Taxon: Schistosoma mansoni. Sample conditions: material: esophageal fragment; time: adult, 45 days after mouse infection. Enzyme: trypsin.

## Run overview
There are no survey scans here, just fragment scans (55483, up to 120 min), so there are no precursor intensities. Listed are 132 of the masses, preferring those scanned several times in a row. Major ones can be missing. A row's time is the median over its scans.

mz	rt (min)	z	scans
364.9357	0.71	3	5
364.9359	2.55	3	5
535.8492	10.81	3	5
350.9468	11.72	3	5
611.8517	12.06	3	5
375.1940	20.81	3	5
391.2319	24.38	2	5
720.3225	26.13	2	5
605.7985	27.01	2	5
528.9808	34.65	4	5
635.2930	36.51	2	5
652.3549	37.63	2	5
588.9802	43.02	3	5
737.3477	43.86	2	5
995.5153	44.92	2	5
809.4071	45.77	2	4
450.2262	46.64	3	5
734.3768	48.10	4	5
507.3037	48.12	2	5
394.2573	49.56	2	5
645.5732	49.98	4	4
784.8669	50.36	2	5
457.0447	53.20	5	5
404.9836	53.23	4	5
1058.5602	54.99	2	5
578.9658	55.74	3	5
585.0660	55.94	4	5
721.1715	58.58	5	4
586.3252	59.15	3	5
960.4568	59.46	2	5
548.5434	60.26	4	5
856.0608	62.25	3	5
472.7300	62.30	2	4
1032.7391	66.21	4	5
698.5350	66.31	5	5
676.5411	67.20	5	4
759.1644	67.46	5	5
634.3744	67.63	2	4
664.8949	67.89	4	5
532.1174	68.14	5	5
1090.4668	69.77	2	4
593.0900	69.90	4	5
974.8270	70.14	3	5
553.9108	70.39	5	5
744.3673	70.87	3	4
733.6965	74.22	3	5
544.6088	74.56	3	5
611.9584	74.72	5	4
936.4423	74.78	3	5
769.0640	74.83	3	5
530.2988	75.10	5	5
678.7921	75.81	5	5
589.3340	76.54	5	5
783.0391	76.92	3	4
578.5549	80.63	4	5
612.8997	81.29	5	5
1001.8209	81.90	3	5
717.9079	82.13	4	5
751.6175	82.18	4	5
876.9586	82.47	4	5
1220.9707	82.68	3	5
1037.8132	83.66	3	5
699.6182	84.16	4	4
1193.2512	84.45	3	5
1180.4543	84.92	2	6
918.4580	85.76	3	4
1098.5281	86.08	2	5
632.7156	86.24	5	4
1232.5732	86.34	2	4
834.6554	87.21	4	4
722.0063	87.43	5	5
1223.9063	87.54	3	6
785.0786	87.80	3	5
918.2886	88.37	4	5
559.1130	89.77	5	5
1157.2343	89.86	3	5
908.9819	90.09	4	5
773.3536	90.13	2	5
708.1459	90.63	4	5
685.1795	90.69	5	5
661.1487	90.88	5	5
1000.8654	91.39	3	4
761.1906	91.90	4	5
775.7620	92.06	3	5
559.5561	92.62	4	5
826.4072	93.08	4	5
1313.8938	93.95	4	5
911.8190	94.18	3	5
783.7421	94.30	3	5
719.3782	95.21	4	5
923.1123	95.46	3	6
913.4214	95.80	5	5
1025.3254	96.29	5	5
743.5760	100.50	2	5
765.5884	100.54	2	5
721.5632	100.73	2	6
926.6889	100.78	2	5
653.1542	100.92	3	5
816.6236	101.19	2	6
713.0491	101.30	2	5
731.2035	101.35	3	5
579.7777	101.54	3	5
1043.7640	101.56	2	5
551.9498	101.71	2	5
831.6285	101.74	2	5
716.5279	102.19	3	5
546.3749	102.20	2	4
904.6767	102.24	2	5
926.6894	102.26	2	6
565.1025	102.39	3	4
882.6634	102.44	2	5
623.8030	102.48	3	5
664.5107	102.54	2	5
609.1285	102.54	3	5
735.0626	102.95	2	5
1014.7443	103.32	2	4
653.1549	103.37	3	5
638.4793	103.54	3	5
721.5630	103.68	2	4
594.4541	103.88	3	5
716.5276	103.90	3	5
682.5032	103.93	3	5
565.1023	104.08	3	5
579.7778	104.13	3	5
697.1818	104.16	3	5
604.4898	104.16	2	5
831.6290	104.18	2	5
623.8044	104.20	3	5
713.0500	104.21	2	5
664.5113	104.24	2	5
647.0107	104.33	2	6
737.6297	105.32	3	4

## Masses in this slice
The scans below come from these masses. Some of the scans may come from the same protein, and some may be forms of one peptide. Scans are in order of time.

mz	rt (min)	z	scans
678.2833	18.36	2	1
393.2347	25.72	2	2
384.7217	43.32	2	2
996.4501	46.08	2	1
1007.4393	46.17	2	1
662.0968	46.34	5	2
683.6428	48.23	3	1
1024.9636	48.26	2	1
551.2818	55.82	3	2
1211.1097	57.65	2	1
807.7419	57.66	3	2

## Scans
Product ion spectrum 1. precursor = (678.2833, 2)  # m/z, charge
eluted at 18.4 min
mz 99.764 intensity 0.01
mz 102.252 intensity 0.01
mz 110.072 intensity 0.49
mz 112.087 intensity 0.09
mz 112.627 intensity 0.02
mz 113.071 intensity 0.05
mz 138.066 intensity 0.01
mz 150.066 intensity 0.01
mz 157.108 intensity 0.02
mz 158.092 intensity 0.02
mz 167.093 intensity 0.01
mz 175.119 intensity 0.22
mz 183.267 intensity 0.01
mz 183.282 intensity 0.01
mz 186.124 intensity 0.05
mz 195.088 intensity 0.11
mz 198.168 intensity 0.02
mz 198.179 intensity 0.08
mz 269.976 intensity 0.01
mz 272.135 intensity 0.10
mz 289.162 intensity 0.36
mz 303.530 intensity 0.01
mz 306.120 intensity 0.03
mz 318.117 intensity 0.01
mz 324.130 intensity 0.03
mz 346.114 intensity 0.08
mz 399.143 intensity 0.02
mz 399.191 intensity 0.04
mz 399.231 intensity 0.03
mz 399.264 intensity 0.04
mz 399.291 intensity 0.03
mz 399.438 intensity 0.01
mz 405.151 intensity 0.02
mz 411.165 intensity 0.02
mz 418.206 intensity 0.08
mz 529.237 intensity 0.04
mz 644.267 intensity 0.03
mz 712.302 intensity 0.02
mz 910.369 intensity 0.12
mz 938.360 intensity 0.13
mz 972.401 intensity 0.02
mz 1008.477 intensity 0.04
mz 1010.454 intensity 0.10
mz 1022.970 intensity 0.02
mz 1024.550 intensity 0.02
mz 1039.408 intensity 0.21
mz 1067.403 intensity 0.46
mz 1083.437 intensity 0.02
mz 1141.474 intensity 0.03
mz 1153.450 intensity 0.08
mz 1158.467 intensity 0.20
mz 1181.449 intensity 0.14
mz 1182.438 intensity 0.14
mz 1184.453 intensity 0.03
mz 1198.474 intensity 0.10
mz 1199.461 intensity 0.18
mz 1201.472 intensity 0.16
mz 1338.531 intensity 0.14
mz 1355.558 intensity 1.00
Peaks accounted for:
y1	175.12
y2	289.16
y3	418.21
b2	195.09
b3	324.13
b4	411.17
b8	938.36
b9	1067.40
b10	1181.45
y1-H2O	157.11
y1-NH3	158.09
y2-NH3	272.14
y10-NH3	1201.47
b3-H2O	306.12
a2	167.09
a8	910.37
a9	1039.41
a10	1153.45
precursor	1355.56
imm H	110.07
imm R-NH3	112.09
Potential peptides:
1. HGESVYNEENR plus a sodium ion in place of a proton (+21.982 Da), site not determined, very likely, 90%

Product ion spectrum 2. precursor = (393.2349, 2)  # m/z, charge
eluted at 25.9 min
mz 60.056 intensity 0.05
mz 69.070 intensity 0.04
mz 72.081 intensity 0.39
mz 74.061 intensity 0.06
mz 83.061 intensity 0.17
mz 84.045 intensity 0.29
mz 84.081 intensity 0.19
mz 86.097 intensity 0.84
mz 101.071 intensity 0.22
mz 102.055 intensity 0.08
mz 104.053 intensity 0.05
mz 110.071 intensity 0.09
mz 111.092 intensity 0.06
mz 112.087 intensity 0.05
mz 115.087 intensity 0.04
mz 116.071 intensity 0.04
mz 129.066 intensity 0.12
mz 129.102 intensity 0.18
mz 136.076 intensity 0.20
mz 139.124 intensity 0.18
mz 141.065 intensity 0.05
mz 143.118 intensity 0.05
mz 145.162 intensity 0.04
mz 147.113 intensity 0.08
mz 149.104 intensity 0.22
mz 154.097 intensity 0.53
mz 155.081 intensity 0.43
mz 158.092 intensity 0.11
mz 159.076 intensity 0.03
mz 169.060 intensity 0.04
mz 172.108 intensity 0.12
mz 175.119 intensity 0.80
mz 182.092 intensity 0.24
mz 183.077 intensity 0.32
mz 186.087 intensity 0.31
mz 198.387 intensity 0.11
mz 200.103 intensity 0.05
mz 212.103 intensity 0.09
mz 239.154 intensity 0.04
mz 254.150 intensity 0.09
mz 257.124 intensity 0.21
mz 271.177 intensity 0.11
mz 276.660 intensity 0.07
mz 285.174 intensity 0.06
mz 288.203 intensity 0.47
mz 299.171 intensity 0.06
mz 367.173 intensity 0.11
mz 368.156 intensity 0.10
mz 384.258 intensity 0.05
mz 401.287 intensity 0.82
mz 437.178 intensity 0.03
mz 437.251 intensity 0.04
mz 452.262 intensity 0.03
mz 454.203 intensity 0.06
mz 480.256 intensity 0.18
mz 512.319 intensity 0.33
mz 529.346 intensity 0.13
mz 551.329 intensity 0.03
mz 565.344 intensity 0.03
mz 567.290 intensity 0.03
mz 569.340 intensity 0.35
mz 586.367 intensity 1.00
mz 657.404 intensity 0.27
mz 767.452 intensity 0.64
Peaks accounted for:
y1	175.12
y2	288.20
y3	401.29
y4	529.35
y5	586.37
y6	657.40
b2	200.10
b3	257.12
y1-NH3	158.09
y2-NH3	271.18
y3-NH3	384.26
y4-NH3	512.32
y5-NH3	569.34
y5-NH3^2	285.17
b2-H2O	182.09
b2-NH3	183.08
b4-H2O	367.17
b4-NH3	368.16
b5-H2O	480.26
a1	101.07
a2	172.11
int AG	129.07
int GQ	186.09
int GQL	299.17
imm Q-NH3	84.05
imm L/I	86.10
imm R-NH3	112.09
Potential peptides:
1. QAGQLLR, near certain, 99%

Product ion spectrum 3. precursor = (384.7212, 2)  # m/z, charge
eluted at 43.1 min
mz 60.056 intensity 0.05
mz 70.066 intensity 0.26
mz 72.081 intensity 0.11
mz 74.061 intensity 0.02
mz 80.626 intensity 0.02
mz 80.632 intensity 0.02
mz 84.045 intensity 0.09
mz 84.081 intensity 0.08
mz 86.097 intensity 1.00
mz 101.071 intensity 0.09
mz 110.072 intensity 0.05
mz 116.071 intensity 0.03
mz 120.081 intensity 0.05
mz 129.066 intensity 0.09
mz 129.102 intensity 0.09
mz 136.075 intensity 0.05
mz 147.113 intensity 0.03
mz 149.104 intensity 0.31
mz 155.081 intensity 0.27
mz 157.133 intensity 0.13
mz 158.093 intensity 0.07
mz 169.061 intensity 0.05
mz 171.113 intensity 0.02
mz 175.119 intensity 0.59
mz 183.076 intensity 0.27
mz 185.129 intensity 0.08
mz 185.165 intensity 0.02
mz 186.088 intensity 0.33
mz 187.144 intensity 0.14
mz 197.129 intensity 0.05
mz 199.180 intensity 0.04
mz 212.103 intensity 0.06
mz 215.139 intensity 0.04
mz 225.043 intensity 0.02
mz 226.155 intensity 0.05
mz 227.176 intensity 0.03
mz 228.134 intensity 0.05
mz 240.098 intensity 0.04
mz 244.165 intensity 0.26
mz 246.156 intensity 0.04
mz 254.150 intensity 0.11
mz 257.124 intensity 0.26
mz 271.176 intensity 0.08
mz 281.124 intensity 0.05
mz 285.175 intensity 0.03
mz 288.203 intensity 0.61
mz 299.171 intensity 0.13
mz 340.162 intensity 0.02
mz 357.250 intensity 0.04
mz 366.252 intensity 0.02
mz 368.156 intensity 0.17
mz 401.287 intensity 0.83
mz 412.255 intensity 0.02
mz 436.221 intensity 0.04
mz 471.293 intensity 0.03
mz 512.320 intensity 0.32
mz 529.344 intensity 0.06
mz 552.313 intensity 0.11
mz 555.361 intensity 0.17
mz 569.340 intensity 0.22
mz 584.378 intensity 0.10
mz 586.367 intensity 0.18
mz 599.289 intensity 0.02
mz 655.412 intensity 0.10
Against scan 2, this peptide measures about 17.03 Da lighter. Shared peaks include scan 2's y1, y2, y3, y4 and y5. Shifted by that mass: scan 2's b2 to 183.08, b3 to 240.10.
Peaks accounted for:
y1	175.12
y2	288.20
y3	401.29
y4	529.34
y5	586.37
b2	183.08
b3	240.10
b4	368.16
y1-NH3	158.09
y2-NH3	271.18
y4-NH3	512.32
y5-NH3	569.34
y5-NH3^2	285.18
a1	84.05
a2	155.08
a3	212.10
a4	340.16
int AG	129.07
int GQ	186.09
int LL-CO	199.18
int LL	227.18
int AGQ	257.12
int GQL	299.17
imm L/I	86.10
imm Q	101.07
Potential peptides:
1. (-17.03)-QAGQLLR, near certain, 99%
Probable second peptide in the scan: LAINLPK (2+), giving y1 147.11, b2 185.13, y2 244.17, y3 357.25, b4 412.26, y4 471.29, y5 584.38, y6 655.41

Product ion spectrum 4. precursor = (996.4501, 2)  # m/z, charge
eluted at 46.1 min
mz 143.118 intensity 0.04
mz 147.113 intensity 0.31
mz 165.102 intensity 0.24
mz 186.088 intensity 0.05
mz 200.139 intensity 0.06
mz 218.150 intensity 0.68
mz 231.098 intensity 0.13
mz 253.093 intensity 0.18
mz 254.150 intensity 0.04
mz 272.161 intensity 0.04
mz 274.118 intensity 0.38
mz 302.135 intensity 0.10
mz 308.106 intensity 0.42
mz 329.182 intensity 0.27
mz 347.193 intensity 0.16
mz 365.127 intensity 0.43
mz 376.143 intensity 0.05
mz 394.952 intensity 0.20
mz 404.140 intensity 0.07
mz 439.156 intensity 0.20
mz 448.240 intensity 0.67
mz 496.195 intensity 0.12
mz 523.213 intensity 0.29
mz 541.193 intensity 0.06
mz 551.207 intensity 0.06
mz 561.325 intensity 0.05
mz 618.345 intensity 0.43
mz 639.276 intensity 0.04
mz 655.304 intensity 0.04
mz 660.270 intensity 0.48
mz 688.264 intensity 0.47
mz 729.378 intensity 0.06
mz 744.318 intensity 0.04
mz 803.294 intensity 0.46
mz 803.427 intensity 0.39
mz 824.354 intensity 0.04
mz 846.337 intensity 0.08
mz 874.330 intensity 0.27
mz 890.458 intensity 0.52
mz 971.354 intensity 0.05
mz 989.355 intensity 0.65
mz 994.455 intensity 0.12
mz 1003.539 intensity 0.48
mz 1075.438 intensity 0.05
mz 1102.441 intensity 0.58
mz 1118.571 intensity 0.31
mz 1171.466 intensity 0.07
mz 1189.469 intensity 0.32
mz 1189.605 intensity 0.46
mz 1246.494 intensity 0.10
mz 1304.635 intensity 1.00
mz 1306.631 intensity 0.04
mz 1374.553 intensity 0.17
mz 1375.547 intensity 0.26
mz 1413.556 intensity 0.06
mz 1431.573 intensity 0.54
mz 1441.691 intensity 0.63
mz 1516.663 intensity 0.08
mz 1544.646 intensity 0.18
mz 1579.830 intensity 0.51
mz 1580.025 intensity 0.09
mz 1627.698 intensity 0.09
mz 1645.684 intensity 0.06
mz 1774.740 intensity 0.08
Peaks accounted for:
y1	147.11
y2	218.15
y3	347.19
y4	448.24
y5	561.33
y6	618.35
y8	803.43
y9	890.46
y10	1003.54
y11	1118.57
y12	1189.61
y13	1304.64
y14	1441.69
b2	308.11
b3	365.13
b4	551.21
b5	688.26
b6	803.29
b7	874.33
b8	989.36
b9	1102.44
b10	1189.47
b11	1246.49
b12	1374.55
b13	1431.57
b14	1544.65
b16	1774.74
y2-H2O	200.14
y3-H2O	329.18
y7-NH3	729.38
b8-H2O	971.35
b10-H2O	1171.47
b13-H2O	1413.56
b15-H2O	1627.70
a4	523.21
a5	660.27
a7	846.34
a14	1516.66
int GQ	186.09
int TE	231.10
int HD	253.09
int GIT-H2O	254.15
int GIT	272.16
int TEA	302.14
int C(+57.02)GW	404.14
int HDAD	439.16
int GWHD	496.20
b12 iso1	1375.55
Potential peptides:
1. FC(+57.02)GWHDADLSGQGITEAK, near certain, 99%

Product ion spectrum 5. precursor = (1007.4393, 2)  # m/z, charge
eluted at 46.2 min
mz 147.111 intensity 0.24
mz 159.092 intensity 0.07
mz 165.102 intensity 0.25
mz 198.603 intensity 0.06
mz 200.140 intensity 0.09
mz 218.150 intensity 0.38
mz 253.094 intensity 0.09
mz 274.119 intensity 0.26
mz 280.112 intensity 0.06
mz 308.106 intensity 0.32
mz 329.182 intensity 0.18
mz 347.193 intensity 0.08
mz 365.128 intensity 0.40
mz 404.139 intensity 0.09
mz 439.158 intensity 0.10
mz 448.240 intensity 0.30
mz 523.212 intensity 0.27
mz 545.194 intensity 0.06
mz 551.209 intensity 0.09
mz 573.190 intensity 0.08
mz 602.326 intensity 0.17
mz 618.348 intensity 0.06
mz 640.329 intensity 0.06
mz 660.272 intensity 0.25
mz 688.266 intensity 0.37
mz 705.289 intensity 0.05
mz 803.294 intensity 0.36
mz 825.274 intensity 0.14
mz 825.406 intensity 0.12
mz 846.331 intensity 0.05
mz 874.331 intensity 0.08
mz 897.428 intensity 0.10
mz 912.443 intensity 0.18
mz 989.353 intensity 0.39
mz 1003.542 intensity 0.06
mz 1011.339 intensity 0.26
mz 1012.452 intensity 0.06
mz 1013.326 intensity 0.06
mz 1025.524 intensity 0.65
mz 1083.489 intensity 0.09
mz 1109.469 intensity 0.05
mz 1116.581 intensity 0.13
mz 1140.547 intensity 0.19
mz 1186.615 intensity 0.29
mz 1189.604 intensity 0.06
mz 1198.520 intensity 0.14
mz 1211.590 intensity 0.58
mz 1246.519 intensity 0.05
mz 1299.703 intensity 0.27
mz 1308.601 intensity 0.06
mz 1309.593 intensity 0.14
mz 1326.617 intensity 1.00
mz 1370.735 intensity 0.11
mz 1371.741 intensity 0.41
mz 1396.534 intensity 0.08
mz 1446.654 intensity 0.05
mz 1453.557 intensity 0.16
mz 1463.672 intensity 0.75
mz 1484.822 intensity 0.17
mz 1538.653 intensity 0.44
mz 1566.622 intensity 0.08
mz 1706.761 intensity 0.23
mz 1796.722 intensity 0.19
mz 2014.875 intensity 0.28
Peaks accounted for: none
Potential peptides: not identified

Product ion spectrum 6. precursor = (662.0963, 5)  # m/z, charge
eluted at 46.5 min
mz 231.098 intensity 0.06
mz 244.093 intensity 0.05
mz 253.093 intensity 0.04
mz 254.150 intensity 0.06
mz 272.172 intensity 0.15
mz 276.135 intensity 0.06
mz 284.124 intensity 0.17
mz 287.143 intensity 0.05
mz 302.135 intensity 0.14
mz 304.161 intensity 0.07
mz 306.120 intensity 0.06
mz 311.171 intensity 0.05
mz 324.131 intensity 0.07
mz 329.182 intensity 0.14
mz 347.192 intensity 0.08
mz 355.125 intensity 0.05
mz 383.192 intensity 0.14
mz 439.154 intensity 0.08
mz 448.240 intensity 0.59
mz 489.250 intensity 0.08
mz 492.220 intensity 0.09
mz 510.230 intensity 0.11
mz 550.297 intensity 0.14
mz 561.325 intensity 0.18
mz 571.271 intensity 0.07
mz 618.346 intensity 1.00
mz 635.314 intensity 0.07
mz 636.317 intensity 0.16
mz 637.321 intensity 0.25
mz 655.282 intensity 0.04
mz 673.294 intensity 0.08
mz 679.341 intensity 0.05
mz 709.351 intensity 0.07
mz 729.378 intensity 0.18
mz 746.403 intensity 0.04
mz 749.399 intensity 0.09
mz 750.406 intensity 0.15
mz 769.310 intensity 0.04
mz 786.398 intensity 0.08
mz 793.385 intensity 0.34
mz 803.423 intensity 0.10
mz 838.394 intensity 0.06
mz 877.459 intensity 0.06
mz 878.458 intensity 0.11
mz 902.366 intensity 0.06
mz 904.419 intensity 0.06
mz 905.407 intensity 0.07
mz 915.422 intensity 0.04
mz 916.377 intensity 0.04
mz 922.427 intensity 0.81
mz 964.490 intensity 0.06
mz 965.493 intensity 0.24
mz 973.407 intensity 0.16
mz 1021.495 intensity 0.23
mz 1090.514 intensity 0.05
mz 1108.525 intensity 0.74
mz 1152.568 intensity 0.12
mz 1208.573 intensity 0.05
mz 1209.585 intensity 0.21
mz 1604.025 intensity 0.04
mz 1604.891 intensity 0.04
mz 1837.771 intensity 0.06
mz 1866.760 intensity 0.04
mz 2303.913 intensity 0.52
Relative to scan 4, the neutral mass is about 1314.56 Da heavier. The peaks in common include scan 4's y3, y4, y5, y6 and y8. Shifted by that mass: scan 4's b8 to 2303.91 (b19 here).
Peaks accounted for:
y3	347.19
y4	448.24
y5	561.33
y6	618.35
y7	746.40
y8	803.42
b3	324.13
b5	510.23
b6	673.29
b8	916.38
b19	2303.91
y3-H2O	329.18
y7-NH3	729.38
y8-NH3	786.40
b3-H2O	306.12
b5-H2O	492.22
b6-H2O	655.28
int HDAD	439.15
Potential peptides:
1. HGESVYNEENRFC(+57.02)GWHDADLSGQGITEAK, very likely, 90%
Probable second peptide in the scan: DVSVENEFVER (2+), giving b3 302.14, y2 304.16, y4 550.30, y5 679.34, y6 793.39, y7 922.43, y8 1021.50, y9 1108.53

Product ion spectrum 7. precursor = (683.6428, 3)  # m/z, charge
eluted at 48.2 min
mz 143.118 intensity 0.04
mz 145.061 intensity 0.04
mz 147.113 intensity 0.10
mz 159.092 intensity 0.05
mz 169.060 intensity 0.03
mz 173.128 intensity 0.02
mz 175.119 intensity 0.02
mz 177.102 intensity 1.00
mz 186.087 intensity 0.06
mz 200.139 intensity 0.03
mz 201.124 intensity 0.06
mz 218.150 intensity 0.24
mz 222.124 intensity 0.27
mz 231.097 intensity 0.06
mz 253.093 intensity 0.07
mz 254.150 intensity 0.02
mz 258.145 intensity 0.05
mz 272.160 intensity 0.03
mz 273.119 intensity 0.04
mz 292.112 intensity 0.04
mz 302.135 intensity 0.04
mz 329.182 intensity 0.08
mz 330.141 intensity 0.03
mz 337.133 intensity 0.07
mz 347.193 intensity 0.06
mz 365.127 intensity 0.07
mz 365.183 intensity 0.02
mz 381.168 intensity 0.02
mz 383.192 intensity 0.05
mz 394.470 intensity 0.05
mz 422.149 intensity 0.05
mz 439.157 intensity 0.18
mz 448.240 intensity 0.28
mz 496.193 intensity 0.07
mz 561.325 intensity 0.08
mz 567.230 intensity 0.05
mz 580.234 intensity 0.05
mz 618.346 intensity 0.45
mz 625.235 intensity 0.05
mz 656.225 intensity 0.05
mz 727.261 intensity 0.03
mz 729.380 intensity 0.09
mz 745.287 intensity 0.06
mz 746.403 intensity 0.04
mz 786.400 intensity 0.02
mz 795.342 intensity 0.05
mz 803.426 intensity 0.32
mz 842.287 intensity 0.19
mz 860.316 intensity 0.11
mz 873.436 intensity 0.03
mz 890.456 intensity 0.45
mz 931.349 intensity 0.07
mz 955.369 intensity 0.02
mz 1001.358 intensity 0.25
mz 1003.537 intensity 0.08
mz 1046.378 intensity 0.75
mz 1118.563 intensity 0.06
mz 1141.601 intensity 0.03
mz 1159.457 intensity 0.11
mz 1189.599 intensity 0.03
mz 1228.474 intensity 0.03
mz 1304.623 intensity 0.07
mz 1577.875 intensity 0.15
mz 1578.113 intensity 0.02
Against scan 4, the neutral mass is about 57.02 Da heavier. The peaks in common include scan 4's y5, y6, y8, y9, y10, y11, y12 and y13. Shifted by that mass: scan 4's b2 to 365.13, b3 to 422.15, b5 to 745.29, b6 to 860.32, b7 to 931.35.
Peaks accounted for:
y1	147.11
y2	218.15
y3	347.19
y4	448.24
y5	561.33
y6	618.35
y7	746.40
y8	803.43
y9	890.46
y10	1003.54
y11	1118.56
y12	1189.60
y13	1304.62
b2	365.13
b3	422.15
b5	745.29
b6	860.32
b7	931.35
b8	1046.38
b9	1159.46
b9^2	580.23
y2-H2O	200.14
y2-NH3	201.12
y3-H2O	329.18
y5-H2O^2	272.16
y7-NH3	729.38
y8-NH3	786.40
y9-NH3	873.44
b10-H2O	1228.47
a1	177.10
a2	337.13
int SG	145.06
int GQ	186.09
int TE	231.10
int HD	253.09
int LSG	258.15
int SGQ	273.12
int TEA	302.14
int SGQG	330.14
int GWH	381.17
int HDAD	439.16
int GWHD	496.19
imm W	159.09
Potential peptides:
1. (+57.02)-FC(+57.02)GWHDADLSGQGITEAK, very likely, 85%

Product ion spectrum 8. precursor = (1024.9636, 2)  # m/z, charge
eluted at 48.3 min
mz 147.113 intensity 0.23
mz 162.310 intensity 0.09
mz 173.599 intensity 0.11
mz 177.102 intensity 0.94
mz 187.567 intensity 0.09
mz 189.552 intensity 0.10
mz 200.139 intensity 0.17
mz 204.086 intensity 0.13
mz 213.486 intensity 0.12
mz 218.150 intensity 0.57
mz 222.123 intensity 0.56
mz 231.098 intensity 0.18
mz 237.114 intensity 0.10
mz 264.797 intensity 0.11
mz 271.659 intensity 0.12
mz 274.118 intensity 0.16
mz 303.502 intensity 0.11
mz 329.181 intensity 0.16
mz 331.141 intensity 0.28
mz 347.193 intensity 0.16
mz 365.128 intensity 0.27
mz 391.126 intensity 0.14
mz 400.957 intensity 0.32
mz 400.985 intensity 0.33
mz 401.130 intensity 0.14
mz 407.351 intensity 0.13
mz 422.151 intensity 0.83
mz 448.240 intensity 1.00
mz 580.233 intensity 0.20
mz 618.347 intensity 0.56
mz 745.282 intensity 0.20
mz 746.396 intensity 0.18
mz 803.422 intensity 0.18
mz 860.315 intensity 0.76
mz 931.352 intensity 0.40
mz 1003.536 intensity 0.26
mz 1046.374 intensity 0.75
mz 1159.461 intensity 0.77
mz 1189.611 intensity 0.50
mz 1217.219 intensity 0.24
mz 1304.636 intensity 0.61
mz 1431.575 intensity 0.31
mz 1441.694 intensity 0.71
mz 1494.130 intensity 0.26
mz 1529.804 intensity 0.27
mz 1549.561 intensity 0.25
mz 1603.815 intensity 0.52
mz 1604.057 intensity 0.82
The same neutral mass as scan 7, at another charge and at about the same time. The peaks in common include that scan's y3, y4, y6, y7, y8, y10, y12 and y13.
Peaks accounted for:
y1	147.11
y2	218.15
y3	347.19
y4	448.24
y6	618.35
y7	746.40
y8	803.42
y10	1003.54
y12	1189.61
y13	1304.64
y14	1441.69
b2	365.13
b3	422.15
b5	745.28
b6	860.32
b7	931.35
b8	1046.37
b9	1159.46
b9^2	580.23
b12	1431.58
y2-H2O	200.14
y3-H2O	329.18
a1	177.10
int TE	231.10
Potential peptides:
1. (+57.02)-FC(+57.02)GWHDADLSGQGITEAK, very likely, 85%

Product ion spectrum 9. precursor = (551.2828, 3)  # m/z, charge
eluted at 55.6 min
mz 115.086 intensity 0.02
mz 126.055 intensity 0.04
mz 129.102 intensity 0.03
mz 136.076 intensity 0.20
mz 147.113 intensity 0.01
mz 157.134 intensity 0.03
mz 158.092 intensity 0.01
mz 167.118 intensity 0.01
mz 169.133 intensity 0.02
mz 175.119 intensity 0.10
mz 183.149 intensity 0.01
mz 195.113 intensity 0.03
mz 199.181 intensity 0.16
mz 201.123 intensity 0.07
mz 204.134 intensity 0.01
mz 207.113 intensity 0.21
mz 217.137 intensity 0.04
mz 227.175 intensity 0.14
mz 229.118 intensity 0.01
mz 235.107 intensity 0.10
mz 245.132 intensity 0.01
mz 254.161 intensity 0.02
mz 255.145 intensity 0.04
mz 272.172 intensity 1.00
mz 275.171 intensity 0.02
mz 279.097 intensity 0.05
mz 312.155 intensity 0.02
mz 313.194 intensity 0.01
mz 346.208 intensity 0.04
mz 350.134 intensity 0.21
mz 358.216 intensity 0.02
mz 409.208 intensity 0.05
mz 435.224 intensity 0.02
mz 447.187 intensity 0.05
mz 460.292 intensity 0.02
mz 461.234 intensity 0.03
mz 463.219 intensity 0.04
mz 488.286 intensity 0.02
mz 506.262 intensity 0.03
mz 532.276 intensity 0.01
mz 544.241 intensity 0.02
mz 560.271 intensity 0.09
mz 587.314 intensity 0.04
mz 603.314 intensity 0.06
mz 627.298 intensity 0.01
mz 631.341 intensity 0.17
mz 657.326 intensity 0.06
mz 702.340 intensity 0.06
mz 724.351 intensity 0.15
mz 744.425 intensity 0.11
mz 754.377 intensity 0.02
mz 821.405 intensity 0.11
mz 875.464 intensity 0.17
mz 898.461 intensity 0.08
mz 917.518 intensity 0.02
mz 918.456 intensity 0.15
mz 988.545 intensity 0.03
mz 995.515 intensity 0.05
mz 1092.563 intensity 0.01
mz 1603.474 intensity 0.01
Peaks accounted for:
y1	175.12
y2	272.17
y5	587.31
y6	702.34
y8	898.46
y9	995.52
y10	1092.56
b2	235.11
b3	350.13
b4	463.22
b5	560.27
b6	657.33
b7	754.38
y1-NH3	158.09
y2-H2O	254.16
y2-NH3	255.15
a2	207.11
a4	435.22
a5	532.28
int PP-CO	167.12
int PP	195.11
int IS	201.12
int DI	229.12
int YD	279.10
int PVD	312.16
int PPVD	409.21
int PPPPV	488.29
int PPPVD	506.26
int PPPPVD	603.31
int PVDISD	627.30
imm Y	136.08
Potential peptides:
1. AYDIPPPPVDISDPR, near certain, 99%

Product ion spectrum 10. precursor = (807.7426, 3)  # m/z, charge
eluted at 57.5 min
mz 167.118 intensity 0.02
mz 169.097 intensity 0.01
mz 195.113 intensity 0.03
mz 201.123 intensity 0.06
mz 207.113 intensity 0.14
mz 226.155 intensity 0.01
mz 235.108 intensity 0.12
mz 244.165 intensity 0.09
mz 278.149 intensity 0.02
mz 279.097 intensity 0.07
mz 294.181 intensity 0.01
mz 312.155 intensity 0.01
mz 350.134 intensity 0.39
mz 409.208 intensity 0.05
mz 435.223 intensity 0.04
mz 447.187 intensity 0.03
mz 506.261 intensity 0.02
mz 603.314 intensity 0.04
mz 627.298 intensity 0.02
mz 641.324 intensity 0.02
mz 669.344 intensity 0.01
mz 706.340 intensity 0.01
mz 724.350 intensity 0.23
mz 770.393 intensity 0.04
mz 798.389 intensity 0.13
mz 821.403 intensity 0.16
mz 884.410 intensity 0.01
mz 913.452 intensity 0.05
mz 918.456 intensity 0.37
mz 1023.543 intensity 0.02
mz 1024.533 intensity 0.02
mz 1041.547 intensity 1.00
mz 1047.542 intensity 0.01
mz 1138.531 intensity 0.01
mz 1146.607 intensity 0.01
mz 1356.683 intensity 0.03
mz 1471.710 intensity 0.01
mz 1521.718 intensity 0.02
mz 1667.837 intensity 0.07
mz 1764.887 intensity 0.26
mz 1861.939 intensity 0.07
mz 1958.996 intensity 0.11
Against scan 9, this peptide measures about 769.38 Da heavier. Shared peaks include scan 9's b2 and b3. Moved by the same mass: scan 9's y2 to 1041.55 (y9 here), y5 to 1356.68 (y12 here), y6 to 1471.71 (y13 here), y8 to 1667.84 (y15 here), y9 to 1764.89 (y16 here).
Peaks accounted for:
y2	244.17
y6	641.32
y9	1041.55
y12	1356.68
y13	1471.71
y15	1667.84
y16	1764.89
y17	1861.94
y18	1959.00
b2	235.11
b3	350.13
y2-H2O	226.16
y9-H2O	1023.54
a2	207.11
int PP-CO	167.12
int PP	195.11
int IS	201.12
int YD	279.10
int PPV	294.18
int PVD	312.16
int PPVD	409.21
int PPPVD	506.26
int PPPPVD	603.31
int PVDISD	627.30
int PRFPGN	669.34
Potential peptides:
1. AYDIPPPPVDISDPRFPGNEPK, near certain, 99%

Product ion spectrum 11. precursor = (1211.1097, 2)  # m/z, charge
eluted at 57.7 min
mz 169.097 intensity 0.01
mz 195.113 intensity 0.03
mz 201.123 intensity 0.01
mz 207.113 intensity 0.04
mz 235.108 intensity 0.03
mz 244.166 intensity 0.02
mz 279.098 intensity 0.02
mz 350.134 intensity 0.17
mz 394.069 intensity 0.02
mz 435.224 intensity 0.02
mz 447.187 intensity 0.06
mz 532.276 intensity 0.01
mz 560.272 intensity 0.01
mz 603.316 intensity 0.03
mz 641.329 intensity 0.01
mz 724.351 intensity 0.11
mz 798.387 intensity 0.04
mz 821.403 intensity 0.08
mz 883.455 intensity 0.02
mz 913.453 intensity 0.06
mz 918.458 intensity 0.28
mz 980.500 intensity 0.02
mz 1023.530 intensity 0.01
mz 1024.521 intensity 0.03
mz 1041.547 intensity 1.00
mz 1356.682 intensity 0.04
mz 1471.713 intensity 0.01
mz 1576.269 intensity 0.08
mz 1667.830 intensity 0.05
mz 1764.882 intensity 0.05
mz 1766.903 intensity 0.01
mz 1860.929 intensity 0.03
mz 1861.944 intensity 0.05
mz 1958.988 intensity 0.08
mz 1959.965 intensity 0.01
Same neutral mass as scan 10, at another charge and at about the same time. Shared peaks include that scan's y6, y9, y12, y13, y15, y16, y17 and y18.
Peaks accounted for:
y2	244.17
y6	641.33
y9	1041.55
y12	1356.68
y13	1471.71
y15	1667.83
y16	1764.88
y17	1861.94
y18	1958.99
b2	235.11
b3	350.13
b5	560.27
y9-H2O	1023.53
y9-NH3	1024.52
b17-NH3	1860.93
a2	207.11
a5	532.28
int PP	195.11
int IS	201.12
int YD	279.10
int PPPPVD	603.32
Potential peptides:
1. AYDIPPPPVDISDPRFPGNEPK, near certain, 99%

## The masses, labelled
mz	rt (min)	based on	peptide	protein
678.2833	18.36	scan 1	HGESVYNEENR with a sodium ion in place of a proton (+21.982 Da) (unlocalised)	Smp_096760
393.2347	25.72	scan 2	QAGQLLR	Smp_096760
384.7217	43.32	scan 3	(-17.03)-QAGQLLR	Smp_096760
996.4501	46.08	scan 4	FC(+57.02)GWHDADLSGQGITEAK	Smp_096760
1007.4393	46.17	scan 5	unknown	-
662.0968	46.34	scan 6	HGESVYNEENRFC(+57.02)GWHDADLSGQGITEAK	Smp_096760
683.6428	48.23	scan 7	(+57.02)-FC(+57.02)GWHDADLSGQGITEAK	Smp_096760
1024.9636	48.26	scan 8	(+57.02)-FC(+57.02)GWHDADLSGQGITEAK	Smp_096760
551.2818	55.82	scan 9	AYDIPPPPVDISDPR	Smp_096760
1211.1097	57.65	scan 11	AYDIPPPPVDISDPRFPGNEPK	Smp_096760
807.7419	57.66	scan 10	AYDIPPPPVDISDPRFPGNEPK	Smp_096760

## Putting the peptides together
- Scans 1, 2, 3, 4, 6, 7, 8, 9, 10 and 11: 6 peptides of 2,3-bisphosphoglycerate-dependent phosphoglycerate mutase (Smp_096760, G4VJD5). These scans cover residues 11-46 and 118-139 of its 250 residues.